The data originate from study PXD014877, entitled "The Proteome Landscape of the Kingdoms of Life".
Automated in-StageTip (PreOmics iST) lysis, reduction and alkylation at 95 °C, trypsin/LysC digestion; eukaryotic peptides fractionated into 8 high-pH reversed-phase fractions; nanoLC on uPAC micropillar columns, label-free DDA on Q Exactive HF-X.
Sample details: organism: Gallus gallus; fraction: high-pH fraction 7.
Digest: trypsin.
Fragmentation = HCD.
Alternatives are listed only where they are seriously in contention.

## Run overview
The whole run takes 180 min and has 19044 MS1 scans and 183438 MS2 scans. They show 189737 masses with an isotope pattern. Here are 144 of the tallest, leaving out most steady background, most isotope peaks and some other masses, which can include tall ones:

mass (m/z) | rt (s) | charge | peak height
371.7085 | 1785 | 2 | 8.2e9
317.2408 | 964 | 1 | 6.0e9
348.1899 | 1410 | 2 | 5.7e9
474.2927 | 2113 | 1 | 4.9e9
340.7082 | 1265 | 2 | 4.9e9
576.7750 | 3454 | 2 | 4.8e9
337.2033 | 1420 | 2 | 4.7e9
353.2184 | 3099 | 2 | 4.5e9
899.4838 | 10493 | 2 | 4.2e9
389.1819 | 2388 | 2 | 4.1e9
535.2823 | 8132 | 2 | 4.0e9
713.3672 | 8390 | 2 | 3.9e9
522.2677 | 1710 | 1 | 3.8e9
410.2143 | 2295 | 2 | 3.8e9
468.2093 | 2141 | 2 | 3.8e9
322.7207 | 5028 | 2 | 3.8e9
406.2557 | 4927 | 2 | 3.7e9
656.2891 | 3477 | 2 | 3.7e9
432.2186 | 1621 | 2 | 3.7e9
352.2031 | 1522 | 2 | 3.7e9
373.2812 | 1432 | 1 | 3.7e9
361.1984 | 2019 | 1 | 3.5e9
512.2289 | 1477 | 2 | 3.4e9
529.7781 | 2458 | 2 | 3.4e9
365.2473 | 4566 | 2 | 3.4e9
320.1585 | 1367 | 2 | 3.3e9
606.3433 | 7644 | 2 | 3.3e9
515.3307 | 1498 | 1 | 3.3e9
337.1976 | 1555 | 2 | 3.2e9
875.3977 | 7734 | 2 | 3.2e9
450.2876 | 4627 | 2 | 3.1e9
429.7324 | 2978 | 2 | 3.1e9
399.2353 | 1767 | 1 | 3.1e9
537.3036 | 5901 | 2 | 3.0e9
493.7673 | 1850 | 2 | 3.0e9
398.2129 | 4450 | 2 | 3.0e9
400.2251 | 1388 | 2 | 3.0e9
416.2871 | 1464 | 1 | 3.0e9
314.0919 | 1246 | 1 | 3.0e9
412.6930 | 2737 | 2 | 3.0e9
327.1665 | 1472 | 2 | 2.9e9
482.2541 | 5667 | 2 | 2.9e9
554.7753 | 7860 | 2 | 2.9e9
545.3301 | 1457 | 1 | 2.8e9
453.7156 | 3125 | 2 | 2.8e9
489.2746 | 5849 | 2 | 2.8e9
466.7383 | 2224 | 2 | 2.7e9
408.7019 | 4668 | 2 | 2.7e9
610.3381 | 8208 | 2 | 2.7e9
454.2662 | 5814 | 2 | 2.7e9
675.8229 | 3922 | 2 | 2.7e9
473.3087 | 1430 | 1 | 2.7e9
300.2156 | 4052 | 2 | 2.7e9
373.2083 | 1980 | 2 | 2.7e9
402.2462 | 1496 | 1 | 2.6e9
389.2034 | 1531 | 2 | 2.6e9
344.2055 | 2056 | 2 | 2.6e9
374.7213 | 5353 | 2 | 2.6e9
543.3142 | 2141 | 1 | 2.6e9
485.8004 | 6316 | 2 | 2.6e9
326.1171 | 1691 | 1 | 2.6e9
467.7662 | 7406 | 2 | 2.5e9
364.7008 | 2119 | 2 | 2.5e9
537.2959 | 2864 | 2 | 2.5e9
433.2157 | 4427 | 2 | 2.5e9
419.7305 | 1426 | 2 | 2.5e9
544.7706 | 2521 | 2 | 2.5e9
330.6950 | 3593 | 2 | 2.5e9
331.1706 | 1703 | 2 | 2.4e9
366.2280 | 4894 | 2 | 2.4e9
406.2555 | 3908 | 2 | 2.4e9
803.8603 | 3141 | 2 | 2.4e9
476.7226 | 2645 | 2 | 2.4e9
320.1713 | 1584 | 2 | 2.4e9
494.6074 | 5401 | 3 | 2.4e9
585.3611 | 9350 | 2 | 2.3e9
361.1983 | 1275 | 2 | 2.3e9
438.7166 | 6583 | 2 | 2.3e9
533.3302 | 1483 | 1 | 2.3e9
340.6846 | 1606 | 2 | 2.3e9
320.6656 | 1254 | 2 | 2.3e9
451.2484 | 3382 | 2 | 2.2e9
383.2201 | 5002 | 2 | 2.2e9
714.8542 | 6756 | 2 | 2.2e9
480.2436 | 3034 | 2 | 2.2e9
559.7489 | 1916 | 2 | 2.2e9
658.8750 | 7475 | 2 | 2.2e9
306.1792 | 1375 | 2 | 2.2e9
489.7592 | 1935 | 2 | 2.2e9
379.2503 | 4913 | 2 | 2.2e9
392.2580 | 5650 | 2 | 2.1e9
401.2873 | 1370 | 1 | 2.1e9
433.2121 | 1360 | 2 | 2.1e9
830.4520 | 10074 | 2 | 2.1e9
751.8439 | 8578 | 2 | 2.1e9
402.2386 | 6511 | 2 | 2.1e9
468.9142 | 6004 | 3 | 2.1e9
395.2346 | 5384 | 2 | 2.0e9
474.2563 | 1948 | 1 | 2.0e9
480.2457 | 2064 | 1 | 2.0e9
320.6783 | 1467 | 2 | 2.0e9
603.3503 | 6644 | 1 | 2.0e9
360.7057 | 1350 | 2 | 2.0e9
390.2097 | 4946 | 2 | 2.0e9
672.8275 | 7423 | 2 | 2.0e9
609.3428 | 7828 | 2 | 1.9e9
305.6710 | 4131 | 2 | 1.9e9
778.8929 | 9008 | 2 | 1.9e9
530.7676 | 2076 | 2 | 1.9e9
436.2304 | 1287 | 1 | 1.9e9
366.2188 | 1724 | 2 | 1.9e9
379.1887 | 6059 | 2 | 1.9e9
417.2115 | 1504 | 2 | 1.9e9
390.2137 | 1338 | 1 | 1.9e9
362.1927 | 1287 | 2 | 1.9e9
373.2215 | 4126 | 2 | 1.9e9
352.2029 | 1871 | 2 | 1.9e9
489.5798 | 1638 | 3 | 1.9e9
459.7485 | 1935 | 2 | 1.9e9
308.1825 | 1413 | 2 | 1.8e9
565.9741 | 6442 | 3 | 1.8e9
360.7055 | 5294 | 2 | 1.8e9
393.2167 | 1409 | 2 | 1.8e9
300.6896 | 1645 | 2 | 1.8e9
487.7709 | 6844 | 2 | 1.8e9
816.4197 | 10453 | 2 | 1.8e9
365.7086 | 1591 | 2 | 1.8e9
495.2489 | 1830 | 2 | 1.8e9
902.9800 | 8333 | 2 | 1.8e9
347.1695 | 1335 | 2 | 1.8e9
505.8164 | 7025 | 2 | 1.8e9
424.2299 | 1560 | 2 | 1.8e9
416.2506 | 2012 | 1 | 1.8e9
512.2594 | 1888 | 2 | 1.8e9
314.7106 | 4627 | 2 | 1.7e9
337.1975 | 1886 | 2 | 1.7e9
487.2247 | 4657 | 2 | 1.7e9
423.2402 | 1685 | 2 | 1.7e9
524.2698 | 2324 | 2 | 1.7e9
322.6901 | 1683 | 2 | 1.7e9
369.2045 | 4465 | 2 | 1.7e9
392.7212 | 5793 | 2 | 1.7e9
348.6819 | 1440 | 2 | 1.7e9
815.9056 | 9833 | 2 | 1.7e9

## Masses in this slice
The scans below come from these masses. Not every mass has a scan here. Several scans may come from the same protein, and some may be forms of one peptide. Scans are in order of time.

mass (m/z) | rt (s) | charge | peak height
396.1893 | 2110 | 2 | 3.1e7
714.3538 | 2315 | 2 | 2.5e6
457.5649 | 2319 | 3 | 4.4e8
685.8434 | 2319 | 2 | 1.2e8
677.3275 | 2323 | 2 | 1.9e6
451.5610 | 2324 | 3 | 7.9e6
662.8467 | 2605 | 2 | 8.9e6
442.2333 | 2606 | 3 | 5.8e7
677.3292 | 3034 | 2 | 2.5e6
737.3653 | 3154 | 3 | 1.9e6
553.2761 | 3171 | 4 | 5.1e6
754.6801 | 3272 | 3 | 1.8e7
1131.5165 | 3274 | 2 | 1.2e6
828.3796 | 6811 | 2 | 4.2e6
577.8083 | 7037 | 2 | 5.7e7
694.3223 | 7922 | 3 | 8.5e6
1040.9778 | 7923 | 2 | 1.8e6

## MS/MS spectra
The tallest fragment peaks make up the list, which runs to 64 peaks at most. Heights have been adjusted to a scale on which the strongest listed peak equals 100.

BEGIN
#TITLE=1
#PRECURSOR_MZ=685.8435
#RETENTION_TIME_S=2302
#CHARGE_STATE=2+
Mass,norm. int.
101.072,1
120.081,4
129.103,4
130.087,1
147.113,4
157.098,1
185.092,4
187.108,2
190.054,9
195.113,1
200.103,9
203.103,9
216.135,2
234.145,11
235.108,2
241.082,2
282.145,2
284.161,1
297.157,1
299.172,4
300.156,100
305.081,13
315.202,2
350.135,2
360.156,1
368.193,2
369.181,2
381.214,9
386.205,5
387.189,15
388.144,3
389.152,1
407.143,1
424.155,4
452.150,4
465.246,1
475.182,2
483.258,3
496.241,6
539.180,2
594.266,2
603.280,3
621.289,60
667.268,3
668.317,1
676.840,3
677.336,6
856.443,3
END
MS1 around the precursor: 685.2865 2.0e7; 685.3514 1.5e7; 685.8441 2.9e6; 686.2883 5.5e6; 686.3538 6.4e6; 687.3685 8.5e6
Ions assigned:
- y1, 147.113
- y3, 315.202
- y8, 856.443
- y1-H2O, 129.103
- y1-NH3, 130.087
- b2-NH3, 241.082
- a1, 101.072
- precursor-H2O++, 676.840
- precursor-NH3++, 677.336
Likeliest peptide: QEEKPEDISPAK - long shot

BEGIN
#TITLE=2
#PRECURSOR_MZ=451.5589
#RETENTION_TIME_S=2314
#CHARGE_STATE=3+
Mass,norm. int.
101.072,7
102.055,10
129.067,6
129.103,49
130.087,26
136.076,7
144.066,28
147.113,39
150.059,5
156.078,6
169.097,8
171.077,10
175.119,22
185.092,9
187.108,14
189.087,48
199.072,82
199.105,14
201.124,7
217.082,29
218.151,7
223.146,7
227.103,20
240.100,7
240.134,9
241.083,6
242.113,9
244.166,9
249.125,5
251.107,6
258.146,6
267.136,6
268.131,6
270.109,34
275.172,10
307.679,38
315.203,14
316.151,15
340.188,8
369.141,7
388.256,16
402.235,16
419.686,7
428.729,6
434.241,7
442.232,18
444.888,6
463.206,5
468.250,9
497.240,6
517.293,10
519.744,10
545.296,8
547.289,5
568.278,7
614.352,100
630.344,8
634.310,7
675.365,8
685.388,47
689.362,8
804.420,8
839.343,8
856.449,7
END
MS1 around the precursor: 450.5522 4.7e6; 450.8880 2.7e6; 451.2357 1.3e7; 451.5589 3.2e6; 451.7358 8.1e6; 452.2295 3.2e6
Ions assigned:
- y1, 147.113
- y2, 218.151
- y3, 315.203
- y4, 402.235
- y6, 630.344
- y8, 856.449
- y8++, 428.729
- b3, 369.141
- b4, 497.240
- b4++, 249.125
- b7++, 419.686
- b9++, 519.744
- b10++, 568.278
- y1-H2O, 129.103
- y1-NH3, 130.087
- y2-NH3, 201.124
- b2-H2O, 240.100
- b2-NH3, 241.083
- a1, 101.072
- imm(E), 102.055
Likeliest peptide: QEE(-18.01)KPEDISPAK - likely; QE(-18.01)EKPEDISPAK - long shot

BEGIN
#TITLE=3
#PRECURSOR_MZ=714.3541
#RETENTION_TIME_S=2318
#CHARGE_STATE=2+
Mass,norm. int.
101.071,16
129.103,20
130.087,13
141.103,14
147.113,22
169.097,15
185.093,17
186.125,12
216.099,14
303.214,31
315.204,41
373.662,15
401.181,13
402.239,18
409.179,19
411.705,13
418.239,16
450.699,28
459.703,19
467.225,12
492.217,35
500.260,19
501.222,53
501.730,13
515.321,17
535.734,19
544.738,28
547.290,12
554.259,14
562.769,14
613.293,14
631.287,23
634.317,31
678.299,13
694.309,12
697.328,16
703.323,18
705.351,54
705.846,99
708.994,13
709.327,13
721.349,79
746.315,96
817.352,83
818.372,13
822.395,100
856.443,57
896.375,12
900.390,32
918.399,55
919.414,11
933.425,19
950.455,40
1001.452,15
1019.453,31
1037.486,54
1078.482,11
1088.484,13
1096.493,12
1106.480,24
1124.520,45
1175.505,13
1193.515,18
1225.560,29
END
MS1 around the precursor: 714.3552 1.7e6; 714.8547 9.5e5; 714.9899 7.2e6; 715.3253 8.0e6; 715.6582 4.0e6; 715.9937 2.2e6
Ions assigned:
- y1, 147.113
- y3, 315.204
- y4, 402.239
- y5, 515.321
- y8, 856.443
- y1-H2O, 129.103
- y1-NH3, 130.087
- b4-H2O, 554.259
- b7-NH3, 896.375
- b9-NH3, 1096.493
- a1, 101.071
- precursor-H2O++, 705.351
- precursor-NH3++, 705.846
Likeliest peptide: QEEK(+57.02)PEDISPAK - long shot; (+57.02)-QEEKPEDISPAK - long shot

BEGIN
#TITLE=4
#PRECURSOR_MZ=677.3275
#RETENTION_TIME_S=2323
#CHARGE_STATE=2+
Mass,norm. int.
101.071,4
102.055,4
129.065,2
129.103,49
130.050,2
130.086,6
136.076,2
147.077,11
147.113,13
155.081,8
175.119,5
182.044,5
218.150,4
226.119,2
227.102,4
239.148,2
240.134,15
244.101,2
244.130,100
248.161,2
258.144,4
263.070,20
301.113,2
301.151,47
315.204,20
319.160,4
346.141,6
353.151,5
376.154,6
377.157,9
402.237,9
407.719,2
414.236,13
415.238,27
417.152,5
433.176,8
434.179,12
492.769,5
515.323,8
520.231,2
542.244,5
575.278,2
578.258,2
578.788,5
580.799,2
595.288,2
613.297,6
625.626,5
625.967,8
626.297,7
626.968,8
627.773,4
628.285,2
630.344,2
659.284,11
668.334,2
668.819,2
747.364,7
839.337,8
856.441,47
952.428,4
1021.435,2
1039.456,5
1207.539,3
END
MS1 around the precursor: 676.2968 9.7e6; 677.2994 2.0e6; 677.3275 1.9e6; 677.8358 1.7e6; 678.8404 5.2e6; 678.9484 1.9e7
Ions assigned:
- y1, 147.113
- y2, 218.150
- y3, 315.204
- y4, 402.237
- y5, 515.323
- y6, 630.344
- y8, 856.441
- y9++, 492.769
- b7, 839.337
- b8, 952.428
- b9, 1039.456
- b9++, 520.231
- b11, 1207.539
- y1-H2O, 129.103
- y1-NH3, 130.086
- y11-NH3++, 613.297
- b9-H2O, 1021.435
- precursor-H2O++, 668.334
- precursor-NH3++, 668.819
- int. PEDIS, 542.244
- imm(Q), 101.071
- imm(E), 102.055
Likeliest peptide: (-17.03)-QEEKPEDISPAK - near certain

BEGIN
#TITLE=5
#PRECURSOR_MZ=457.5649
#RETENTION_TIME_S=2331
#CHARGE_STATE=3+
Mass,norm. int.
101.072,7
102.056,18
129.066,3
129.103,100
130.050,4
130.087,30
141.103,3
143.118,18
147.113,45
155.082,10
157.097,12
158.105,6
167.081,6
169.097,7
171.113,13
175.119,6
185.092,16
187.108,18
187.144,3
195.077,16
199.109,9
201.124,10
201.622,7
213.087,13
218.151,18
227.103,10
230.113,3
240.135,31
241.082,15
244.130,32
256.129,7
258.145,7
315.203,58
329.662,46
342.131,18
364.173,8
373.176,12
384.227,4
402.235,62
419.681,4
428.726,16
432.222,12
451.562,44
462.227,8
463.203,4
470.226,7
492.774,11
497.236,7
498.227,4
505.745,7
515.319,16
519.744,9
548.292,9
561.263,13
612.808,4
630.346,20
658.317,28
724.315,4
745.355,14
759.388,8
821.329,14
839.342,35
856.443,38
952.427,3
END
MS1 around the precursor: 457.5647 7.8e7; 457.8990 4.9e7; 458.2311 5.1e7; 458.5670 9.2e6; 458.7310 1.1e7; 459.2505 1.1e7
Compared with scan 4, this peptide measures about 17.03 Da heavier. Shared peaks include that scan's y1, y2, y3, y4, y5, y6, y8 and y9++.
Ions assigned:
- y1, 147.113
- y2, 218.151
- y3, 315.203
- y3++, 158.105
- y4, 402.235
- y4++, 201.622
- y5, 515.319
- y6, 630.346
- y7, 759.388
- y8, 856.443
- y8++, 428.726
- y9++, 492.774
- y1-H2O, 129.103
- y1-NH3, 130.087
- y2-NH3, 201.124
- y4-H2O, 384.227
- y10-H2O++, 548.292
- y11-H2O++, 612.808
- b2-NH3, 241.082
- b4-H2O, 497.236
- b6-NH3, 724.315
- b7-NH3, 839.342
- b7-H2O++, 419.681
- b8-NH3, 952.427
- b9-H2O++, 519.744
- a1, 101.072
- a2, 230.113
- precursor-H2O+++, 451.562
- int. PA-CO, 141.103
- int. SP-CO, 157.097
- int. SP-H2O, 167.081
- int. PA, 169.097
- int. SP, 185.092
- int. PE-CO, 199.109
- int. PE, 227.103
- int. EK-H2O, 240.135
- int. SPA, 256.129
- int. EK, 258.145
- int. PED, 342.131
- int. KPED, 470.226
- imm(E), 102.056
Likeliest peptide: QEEKPEDISPAK - near certain

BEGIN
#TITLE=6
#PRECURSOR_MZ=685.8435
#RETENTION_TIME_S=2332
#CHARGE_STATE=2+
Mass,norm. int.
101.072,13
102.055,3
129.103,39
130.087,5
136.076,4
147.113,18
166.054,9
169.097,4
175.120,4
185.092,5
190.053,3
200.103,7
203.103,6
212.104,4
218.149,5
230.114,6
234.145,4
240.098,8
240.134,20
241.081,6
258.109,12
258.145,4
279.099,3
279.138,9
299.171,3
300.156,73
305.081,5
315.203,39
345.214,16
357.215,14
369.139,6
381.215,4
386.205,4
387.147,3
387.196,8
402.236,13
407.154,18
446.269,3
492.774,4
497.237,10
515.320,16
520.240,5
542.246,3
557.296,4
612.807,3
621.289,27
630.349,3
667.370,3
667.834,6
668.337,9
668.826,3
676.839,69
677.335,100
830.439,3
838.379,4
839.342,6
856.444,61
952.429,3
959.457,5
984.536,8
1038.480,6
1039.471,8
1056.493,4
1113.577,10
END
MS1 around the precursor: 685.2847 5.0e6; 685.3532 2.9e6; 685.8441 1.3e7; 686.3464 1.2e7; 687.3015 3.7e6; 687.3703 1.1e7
The same neutral mass as scan 5, at another charge and at about the same time. The peaks in common include scan 5's y1, y2, y3, y4, y5, y6, y8 and y9++.
Ions assigned:
- y1, 147.113
- y2, 218.149
- y3, 315.203
- y4, 402.236
- y5, 515.320
- y6, 630.349
- y8, 856.444
- y9, 984.536
- y9++, 492.774
- y10, 1113.577
- y10++, 557.296
- b2, 258.109
- b3, 387.147
- b9, 1056.493
- y1-H2O, 129.103
- y1-NH3, 130.087
- y11-H2O++, 612.807
- b2-H2O, 240.098
- b2-NH3, 241.081
- b3-H2O, 369.139
- b4-H2O, 497.237
- b7-NH3, 839.342
- b8-NH3, 952.429
- b9-H2O, 1038.480
- b9-NH3, 1039.471
- b9-NH3++, 520.240
- a1, 101.072
- a2, 230.114
- precursor-H2O++, 676.839
- precursor-NH3++, 677.335
- int. PA, 169.097
- int. SP, 185.092
- int. EK-H2O, 240.134
- int. EK, 258.145
- int. PEDIS, 542.246
- imm(E), 102.055
Likeliest peptide: QEEKPEDISPAK - near certain

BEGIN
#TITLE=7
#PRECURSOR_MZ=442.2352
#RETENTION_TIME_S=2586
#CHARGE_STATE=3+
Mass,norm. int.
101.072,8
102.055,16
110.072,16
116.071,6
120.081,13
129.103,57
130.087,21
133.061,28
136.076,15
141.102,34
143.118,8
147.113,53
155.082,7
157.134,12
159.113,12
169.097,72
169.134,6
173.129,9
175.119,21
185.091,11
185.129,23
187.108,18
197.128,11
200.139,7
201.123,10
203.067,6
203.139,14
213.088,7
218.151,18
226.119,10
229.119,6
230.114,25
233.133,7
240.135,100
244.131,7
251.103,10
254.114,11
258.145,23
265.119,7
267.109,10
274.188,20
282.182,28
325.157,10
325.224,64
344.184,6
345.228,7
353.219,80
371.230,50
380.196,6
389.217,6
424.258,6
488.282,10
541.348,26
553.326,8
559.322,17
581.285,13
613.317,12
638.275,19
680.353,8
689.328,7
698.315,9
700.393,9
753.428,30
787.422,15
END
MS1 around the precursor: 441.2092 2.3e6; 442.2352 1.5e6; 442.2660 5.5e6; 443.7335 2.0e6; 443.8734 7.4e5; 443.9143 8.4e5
Ions assigned:
- y1, 175.119
- y3, 345.228
- y5, 541.348
- y7, 753.428
- y11++, 613.317
Likeliest peptide: VNDDKPDPVVAR - toss-up

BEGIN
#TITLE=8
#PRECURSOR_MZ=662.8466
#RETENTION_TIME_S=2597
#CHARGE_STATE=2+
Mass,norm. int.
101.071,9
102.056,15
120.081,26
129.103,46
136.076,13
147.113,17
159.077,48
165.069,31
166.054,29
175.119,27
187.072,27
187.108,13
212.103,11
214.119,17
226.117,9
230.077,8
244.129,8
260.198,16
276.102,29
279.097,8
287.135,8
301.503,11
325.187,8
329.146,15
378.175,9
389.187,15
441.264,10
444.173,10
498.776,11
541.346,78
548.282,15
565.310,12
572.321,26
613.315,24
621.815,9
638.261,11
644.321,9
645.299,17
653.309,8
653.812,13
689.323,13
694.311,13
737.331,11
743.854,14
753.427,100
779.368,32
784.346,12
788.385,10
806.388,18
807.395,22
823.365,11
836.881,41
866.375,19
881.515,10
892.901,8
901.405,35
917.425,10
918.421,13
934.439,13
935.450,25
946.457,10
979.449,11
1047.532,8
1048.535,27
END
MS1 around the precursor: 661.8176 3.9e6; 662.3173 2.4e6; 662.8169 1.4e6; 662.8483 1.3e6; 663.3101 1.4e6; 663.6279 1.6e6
Ions assigned:
- y1, 175.119
- y5, 541.346
- y7, 753.427
- y8, 881.515
- y8++, 441.264
- y9++, 498.776
- y11++, 613.315
- b2, 214.119
- b3, 329.146
- b4, 444.173
- b7, 784.346
Likeliest peptide: VNDDKPDPVVAR - near certain

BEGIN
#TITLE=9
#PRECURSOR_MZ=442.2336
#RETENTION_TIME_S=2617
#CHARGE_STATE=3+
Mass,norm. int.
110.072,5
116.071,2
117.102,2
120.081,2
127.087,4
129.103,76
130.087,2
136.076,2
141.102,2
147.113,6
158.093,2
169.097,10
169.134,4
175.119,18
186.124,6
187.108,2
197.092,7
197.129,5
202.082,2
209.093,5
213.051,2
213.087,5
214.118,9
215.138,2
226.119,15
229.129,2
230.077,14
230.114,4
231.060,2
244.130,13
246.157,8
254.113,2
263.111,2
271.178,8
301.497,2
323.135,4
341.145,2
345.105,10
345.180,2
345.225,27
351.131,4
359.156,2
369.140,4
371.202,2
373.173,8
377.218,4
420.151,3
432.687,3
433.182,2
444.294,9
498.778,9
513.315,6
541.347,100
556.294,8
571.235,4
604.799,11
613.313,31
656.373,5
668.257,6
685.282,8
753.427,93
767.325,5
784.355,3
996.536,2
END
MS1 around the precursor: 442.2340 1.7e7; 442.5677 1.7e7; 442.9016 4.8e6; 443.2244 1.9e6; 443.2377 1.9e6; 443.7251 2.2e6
The same neutral mass as scan 8, at another charge and at about the same time. Shared peaks include scan 8's b2, b7, y1, y5, y7, y9++ and y11++.
Ions assigned:
- y1, 175.119
- y2, 246.157
- y3, 345.225
- y4, 444.294
- y5, 541.347
- y5++, 271.178
- y6, 656.373
- y7, 753.427
- y7++, 377.218
- y9++, 498.778
- y10++, 556.294
- y11++, 613.313
- b2, 214.118
- b7, 784.355
- y1-NH3, 158.093
- y2-NH3, 229.129
- y11-NH3++, 604.799
- b2-NH3, 197.092
- b7-NH3, 767.325
- b8-NH3++, 432.687
- a2, 186.124
- int. PV-CO, 169.134
- int. PV, 197.129
- int. ND-CO, 202.082
- int. PD, 213.087
- int. ND, 230.077
- int. DD, 231.060
- int. DK, 244.130
- int. NDD, 345.105
- int. DDK, 359.156
Likeliest peptide: VNDDKPDPVVAR - near certain

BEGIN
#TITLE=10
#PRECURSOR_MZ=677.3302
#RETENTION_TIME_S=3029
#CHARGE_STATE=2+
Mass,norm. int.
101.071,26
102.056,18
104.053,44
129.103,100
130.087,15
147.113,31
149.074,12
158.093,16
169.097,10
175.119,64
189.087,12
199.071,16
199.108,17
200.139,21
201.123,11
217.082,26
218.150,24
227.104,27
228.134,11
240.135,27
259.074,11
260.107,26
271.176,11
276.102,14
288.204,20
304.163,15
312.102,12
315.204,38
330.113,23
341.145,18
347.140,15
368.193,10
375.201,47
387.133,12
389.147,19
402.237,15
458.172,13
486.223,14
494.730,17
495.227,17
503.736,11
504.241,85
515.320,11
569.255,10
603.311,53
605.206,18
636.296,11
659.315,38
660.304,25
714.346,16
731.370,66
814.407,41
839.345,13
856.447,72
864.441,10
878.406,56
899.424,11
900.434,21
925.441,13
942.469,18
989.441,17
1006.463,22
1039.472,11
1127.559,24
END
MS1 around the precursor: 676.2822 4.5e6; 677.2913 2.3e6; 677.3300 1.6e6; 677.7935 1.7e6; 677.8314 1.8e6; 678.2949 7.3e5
Same precursor as scan 4, but 12 min later. Recurring here: scan 4's b7, b9, y1, y2, y3, y4, y5 and y8.
Ions assigned:
- y1, 147.113
- y2, 218.150
- y3, 315.204
- y4, 402.237
- y5, 515.320
- y8, 856.447
- b7, 839.345
- b9, 1039.472
- y1-H2O, 129.103
- y1-NH3, 130.087
- y2-H2O, 200.139
- y2-NH3, 201.123
- imm(Q), 101.071
- imm(E), 102.056
Likeliest peptide: (-17.03)-QEEKPEDISPAK - near certain
Another precursor seems to contribute: ESMQM(+15.99)QVEAER (2+), giving y1 175.119, b2 217.082, y2 304.163, y3 375.201, y4 504.241, y5 603.311, y6 731.370, y7 878.406, y8 1006.463

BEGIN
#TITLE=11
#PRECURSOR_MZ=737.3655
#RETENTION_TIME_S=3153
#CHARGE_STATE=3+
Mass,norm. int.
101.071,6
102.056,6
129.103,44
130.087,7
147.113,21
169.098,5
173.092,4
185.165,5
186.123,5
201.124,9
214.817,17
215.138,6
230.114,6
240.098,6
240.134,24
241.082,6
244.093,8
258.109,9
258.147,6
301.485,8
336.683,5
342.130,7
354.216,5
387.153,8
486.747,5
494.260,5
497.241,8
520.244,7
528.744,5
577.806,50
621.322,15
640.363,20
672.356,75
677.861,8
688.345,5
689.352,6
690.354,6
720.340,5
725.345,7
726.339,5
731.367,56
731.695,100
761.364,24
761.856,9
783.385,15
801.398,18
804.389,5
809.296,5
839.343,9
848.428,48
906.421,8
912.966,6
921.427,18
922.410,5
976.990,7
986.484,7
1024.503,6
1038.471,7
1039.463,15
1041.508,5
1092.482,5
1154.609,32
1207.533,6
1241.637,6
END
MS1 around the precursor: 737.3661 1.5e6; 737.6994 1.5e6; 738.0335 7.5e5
Relative to scan 5, the neutral mass is about 839.40 Da heavier. Recurring here: that scan's y1. Moved by the same mass, divided by the ion's charge: that scan's y3 to 1154.609 (y10 here), y3++ to 577.806 (y10++ here), y4 to 1241.637 (y11 here), y4++ to 621.322 (y11++ here), y8++ to 848.428 (y15++ here).
Ions assigned:
- y1, 147.113
- y6, 672.356
- y6++, 336.683
- y7, 801.398
- y10, 1154.609
- y10++, 577.806
- y11, 1241.637
- y11++, 621.322
- y12++, 677.861
- y15++, 848.428
- y17++, 976.990
- y18++, 1041.508
- b2, 258.109
- b3, 387.153
- b9++, 528.744
- y1-H2O, 129.103
- y1-NH3, 130.087
- y2-H2O, 258.147
- y7-H2O, 783.385
- b2-H2O, 240.098
- b2-NH3, 241.082
- b4-H2O, 497.241
- b7-NH3, 839.343
- b9-H2O, 1038.471
- b9-NH3, 1039.463
- b11-NH3, 1207.533
- b13-NH3++, 761.364
- a1, 101.071
- a2, 230.114
- precursor-H2O+++, 731.367
- precursor-NH3+++, 731.695
- int. PA, 169.098
- int. IS, 201.124
- int. PED, 342.130
- int. PAK(+57.02), 354.216
- imm(E), 102.056
Likeliest peptide: QEEKPEDISPAK(+57.02)EPPTTEK - likely

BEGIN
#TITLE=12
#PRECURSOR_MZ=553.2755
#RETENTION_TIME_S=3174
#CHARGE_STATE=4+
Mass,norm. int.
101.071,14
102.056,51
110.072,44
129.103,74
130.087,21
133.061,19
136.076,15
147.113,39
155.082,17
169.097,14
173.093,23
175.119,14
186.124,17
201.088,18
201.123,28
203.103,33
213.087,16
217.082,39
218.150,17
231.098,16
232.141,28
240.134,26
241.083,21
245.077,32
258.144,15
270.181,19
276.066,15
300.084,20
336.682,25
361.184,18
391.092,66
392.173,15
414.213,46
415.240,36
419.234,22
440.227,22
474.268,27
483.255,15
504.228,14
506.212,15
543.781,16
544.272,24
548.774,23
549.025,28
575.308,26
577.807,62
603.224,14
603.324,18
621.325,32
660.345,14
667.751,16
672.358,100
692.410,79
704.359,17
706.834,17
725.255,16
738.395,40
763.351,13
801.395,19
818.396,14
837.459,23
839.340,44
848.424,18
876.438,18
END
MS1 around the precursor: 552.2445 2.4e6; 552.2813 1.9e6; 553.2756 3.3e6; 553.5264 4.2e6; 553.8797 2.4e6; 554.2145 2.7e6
Ions assigned:
- y1, 147.113
- y5, 575.308
- y6, 672.358
- y6++, 336.682
- y7, 801.395
- y10++, 577.807
- y11++, 621.325
- y15++, 848.424
- b14++, 818.396
- y1-H2O, 129.103
- y1-NH3, 130.087
- y2-H2O, 258.144
- b2-NH3, 241.083
- b7-NH3, 839.340
- a1, 101.071
- precursor-H2O++++, 548.774
- precursor-NH3++++, 549.025
- int. PAK(+57.02)E, 483.255
- imm(E), 102.056
Likeliest peptide: QEEKPEDISPAK(+57.02)EPPTTEK - toss-up

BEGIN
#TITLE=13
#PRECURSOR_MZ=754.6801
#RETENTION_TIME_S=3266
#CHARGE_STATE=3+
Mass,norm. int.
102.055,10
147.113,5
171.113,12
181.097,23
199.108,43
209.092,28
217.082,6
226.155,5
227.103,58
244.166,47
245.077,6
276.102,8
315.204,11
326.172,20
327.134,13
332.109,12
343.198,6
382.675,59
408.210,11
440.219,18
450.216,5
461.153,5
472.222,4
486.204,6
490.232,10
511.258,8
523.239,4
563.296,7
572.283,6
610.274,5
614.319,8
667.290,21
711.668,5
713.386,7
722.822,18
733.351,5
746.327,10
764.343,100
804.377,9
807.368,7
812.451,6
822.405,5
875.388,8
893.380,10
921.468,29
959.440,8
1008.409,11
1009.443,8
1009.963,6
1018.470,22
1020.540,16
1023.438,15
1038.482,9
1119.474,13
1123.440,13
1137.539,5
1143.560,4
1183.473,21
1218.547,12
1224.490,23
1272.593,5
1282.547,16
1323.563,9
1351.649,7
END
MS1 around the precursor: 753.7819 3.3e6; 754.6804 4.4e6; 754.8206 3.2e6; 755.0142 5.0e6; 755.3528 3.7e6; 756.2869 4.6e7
Ions assigned:
- y1, 147.113
- y4, 408.210
- y5, 523.239
- y6, 610.274
- y7, 667.290
- y8, 764.343
- y8++, 382.675
- y9, 893.380
- y10, 1008.409
- y11, 1123.440
- y12, 1224.490
- y13, 1323.563
- y15++, 804.377
- y19++, 1018.470
- y20+++, 711.668
- b2, 227.103
- y8-H2O, 746.327
- y19-NH3++, 1009.963
- b2-H2O, 209.092
- b7-H2O, 822.405
- b8-H2O, 921.468
- b9-H2O, 1020.540
- b12-H2O, 1351.649
- a1, 102.055
- a2, 199.108
- int. TD, 217.082
- int. DE, 245.077
- int. TDD, 332.109
- int. TDDE, 461.153
- int. PTTEK(+57.02), 614.319
- int. PTTEK(+57.02)V, 713.386
Likeliest peptide: EPPTTEK(+57.02)VVTDDEPGSDSSSK - likely

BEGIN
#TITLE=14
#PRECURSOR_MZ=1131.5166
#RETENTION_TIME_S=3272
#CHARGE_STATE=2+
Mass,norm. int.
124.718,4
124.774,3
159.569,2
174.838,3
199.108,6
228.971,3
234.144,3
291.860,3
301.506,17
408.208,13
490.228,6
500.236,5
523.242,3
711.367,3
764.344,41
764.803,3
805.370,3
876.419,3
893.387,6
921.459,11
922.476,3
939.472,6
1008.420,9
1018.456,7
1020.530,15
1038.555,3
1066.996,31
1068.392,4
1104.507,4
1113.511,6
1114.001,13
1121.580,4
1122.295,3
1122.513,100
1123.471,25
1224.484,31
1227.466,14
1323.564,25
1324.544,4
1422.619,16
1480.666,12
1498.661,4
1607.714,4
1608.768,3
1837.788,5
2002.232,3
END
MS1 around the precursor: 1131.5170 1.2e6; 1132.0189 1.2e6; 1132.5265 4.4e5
Ions assigned:
- y2, 234.144
- y4, 408.208
- y5, 523.242
- y8, 764.344
- y9, 893.387
- y10, 1008.420
- y12, 1224.484
- y13, 1323.564
- y14, 1422.619
- y15, 1607.714
- y19++, 1018.456
- y20++, 1066.996
- b8, 939.472
- b9, 1038.555
- b13, 1498.661
- b8-H2O, 921.459
- b9-H2O, 1020.530
- b10-H2O, 1121.580
- b13-H2O, 1480.666
- b17-NH3, 1837.788
- a2, 199.108
- precursor-H2O++, 1122.513
- int. PPTTEK(+57.02), 711.367
Likeliest peptide: EPPTTEK(+57.02)VVTDDEPGSDSSSK - likely

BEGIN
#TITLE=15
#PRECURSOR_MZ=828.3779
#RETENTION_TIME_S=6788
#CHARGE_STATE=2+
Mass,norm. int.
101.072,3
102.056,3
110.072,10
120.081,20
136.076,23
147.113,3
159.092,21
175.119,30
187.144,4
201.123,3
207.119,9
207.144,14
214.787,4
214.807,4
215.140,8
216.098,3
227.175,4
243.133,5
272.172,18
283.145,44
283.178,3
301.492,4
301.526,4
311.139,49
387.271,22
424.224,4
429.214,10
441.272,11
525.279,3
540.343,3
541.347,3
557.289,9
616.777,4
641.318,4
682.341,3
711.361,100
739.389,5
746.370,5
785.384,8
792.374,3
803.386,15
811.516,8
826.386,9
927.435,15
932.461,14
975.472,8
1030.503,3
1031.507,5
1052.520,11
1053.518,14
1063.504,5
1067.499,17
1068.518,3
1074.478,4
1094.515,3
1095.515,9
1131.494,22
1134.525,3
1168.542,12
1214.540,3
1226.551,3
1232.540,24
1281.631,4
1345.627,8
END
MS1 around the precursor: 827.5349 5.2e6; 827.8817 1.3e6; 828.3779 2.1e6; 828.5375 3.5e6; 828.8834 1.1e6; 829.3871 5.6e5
Ions assigned:
- y1, 175.119
- y2, 272.172
- y5, 557.289
- y7, 711.361
- y8, 826.386
- y9, 927.435
- y10, 1074.478
- y11, 1131.494
- y12, 1232.540
- y12++, 616.777
- y13, 1345.627
- b2, 311.139
- b3, 424.224
- y11-CH4SO, 1067.499
- y12-CH4SO, 1168.542
- y12-H2O, 1214.540
- y13-CH4SO, 1281.631
- a2, 283.145
- int. LT-CO, 187.144
- int. LT, 215.140
- imm(F), 120.081
- imm(Y), 136.076
Likeliest peptide: YFLTGM(+15.99)TDPGPGMPR - near certain

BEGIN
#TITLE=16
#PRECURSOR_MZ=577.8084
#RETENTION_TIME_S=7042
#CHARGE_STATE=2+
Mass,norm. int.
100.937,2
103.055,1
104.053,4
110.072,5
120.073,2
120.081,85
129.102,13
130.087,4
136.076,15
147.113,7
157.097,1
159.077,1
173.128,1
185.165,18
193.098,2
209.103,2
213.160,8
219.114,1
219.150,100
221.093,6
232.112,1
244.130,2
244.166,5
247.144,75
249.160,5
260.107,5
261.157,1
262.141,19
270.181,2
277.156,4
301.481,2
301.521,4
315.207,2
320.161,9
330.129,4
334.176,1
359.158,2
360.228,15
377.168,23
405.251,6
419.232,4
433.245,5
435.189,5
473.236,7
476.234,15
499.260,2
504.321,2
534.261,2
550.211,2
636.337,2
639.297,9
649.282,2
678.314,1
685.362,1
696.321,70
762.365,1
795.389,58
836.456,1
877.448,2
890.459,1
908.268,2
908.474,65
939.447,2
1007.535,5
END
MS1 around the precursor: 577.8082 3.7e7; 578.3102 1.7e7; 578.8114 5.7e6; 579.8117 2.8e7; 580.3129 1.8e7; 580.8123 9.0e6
Ions assigned:
- y1, 147.113
- y2, 262.141
- y3, 377.168
- y4, 476.234
- y5, 639.297
- y6, 696.321
- y7, 795.389
- y8, 908.474
- y9, 1007.535
- b2, 247.144
- b3, 360.228
- y1-H2O, 129.102
- y1-NH3, 130.087
- y2-H2O, 244.130
- y3-H2O, 359.158
- y6-H2O, 678.314
- y8-H2O, 890.459
- a2, 219.150
- int. VG, 157.097
- int. VI-CO, 185.165
- int. GY-CO, 193.098
- int. VI, 213.160
- int. GY, 221.093
- int. IVG, 270.181
- int. VGY, 320.161
- int. VDD, 330.129
- int. VGYV, 419.232
- int. IVGY, 433.245
- int. GYVD, 435.189
- imm(F), 120.081
- imm(Y), 136.076
Likeliest peptide: FVIVGYVDDK - near certain

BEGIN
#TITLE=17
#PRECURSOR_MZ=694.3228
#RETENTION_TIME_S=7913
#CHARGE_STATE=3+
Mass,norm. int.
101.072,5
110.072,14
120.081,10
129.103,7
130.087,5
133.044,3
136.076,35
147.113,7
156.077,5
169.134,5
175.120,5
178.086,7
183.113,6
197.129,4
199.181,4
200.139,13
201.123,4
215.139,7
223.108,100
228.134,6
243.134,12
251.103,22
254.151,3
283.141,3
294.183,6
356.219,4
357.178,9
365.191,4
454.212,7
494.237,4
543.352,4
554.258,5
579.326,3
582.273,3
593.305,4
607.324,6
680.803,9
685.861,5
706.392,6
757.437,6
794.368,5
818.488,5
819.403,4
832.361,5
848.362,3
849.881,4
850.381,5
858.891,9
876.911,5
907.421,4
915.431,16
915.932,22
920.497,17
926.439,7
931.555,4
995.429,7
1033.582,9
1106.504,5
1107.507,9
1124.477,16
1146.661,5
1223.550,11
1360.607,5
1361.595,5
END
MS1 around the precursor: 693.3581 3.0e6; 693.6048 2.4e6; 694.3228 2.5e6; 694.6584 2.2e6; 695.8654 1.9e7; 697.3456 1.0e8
Ions assigned:
- y1, 147.113
- y2, 294.183
- y3, 454.212
- y4, 582.273
- y6, 832.361
- y7, 995.429
- y8, 1124.477
- y9, 1223.550
- y10, 1360.607
- y10++, 680.803
- y12++, 794.368
- y13++, 858.891
- y14++, 915.431
- b2, 251.103
- y1-H2O, 129.103
- y1-NH3, 130.087
- y13-H2O++, 849.881
- y13-NH3++, 850.381
- a2, 223.108
- int. NL-CO, 200.139
- int. LE-CO, 215.139
- int. NL, 228.134
- int. LE, 243.134
- int. LEN, 357.178
- int. NLH, 365.191
- int. ENLH, 494.237
- imm(Q), 101.072
- imm(H), 110.072
- imm(F), 120.081
- imm(C(cam)), 133.044
- imm(Y), 136.076
- y14++ M+1, 915.932
Likeliest peptide: SYLENLHVEYSYQC(+57.02)FK via the M+1 peak - near certain

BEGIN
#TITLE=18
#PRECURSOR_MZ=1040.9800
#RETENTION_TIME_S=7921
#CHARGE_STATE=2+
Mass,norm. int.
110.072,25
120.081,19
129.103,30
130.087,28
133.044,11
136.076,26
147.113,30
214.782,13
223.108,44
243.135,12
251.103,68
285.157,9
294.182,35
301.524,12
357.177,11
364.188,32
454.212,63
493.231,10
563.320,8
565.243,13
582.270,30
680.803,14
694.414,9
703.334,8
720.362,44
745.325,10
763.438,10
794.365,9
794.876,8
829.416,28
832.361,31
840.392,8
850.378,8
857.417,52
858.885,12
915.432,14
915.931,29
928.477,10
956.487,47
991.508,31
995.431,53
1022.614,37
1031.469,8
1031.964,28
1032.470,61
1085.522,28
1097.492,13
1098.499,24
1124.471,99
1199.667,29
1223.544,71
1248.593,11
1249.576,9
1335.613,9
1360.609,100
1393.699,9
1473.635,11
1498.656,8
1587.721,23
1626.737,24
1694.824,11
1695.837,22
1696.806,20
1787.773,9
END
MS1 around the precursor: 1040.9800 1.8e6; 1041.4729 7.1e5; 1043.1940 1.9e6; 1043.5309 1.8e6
Ions assigned:
- y1, 147.113
- y2, 294.182
- y3, 454.212
- y4, 582.270
- y5, 745.325
- y6, 832.361
- y7, 995.431
- y8, 1124.471
- y9, 1223.544
- y10, 1360.609
- y10++, 680.803
- y12, 1587.721
- y12++, 794.365
- y13++, 858.885
- y14++, 915.432
- b2, 251.103
- b3, 364.188
- b4, 493.231
- b6, 720.362
- b7, 857.417
- b8, 956.487
- b9, 1085.522
- b10, 1248.593
- b11, 1335.613
- b13, 1626.737
- y1-H2O, 129.103
- y1-NH3, 130.087
- y4-NH3, 565.243
- y13-NH3++, 850.378
- b6-NH3, 703.334
- b7-NH3, 840.392
- a2, 223.108
- a7, 829.416
- precursor-H2O++, 1031.469
- precursor-NH3++, 1031.964
- int. LE, 243.135
- int. LEN, 357.177
- imm(H), 110.072
- imm(F), 120.081
- imm(C(cam)), 133.044
- imm(Y), 136.076
- y14++ M+1, 915.931
- precursor-NH3++ M+1, 1032.470
Likeliest peptide: SYLENLHVEYSYQC(+57.02)FK via the M+1 peak - near certain

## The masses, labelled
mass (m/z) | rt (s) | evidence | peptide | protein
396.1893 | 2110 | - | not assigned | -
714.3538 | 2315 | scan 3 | QEEK(+57.02)PEDISPAK (only a guess) | HYOU1, if the peptide is right
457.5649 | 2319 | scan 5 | QEEKPEDISPAK | HYOU1
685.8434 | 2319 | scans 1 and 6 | QEEKPEDISPAK | HYOU1
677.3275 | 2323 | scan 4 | (-17.03)-QEEKPEDISPAK | HYOU1
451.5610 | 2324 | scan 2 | QEE(-18.01)KPEDISPAK (site uncertain) | HYOU1
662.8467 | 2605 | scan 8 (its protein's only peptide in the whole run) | VNDDKPDPVVAR | COA7 (rests on one peptide)
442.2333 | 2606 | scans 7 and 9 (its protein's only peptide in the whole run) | VNDDKPDPVVAR | COA7 (rests on one peptide)
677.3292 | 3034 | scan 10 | (-17.03)-QEEKPEDISPAK | HYOU1
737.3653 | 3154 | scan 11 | QEEKPEDISPAK(+57.02)EPPTTEK (uncertain) | HYOU1, if the peptide is right
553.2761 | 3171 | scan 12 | QEEKPEDISPAK(+57.02)EPPTTEK (only a guess) | HYOU1, if the peptide is right
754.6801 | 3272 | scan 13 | EPPTTEK(+57.02)VVTDDEPGSDSSSK (uncertain) | HYOU1, if the peptide is right
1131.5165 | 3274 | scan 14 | EPPTTEK(+57.02)VVTDDEPGSDSSSK (uncertain) | HYOU1, if the peptide is right
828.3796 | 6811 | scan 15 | YFLTGM(+15.99)TDPGPGMPR | MHCY4
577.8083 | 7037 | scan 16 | FVIVGYVDDK | MHCY4
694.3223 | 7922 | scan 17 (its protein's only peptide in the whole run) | SYLENLHVEYSYQC(+57.02)FK via the M+1 peak | COA7 (rests on one peptide)
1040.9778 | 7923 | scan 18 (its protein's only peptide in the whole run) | SYLENLHVEYSYQC(+57.02)FK via the M+1 peak | COA7 (rests on one peptide)

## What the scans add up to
- Scans 8, 9, 17 and 18: 2 peptides of Cytochrome c oxidase assembly factor 7 (COA7, A0A8V1A5Q3). These scans cover residues 106-121 and 214-225 of its 322 residues. Scan 7 may belong here too.
- Scans 15 and 16: 2 peptides of Ig-like domain-containing protein (MHCY4, A0A8V0X9R8). These scans cover residues 130-154 of its 428 residues.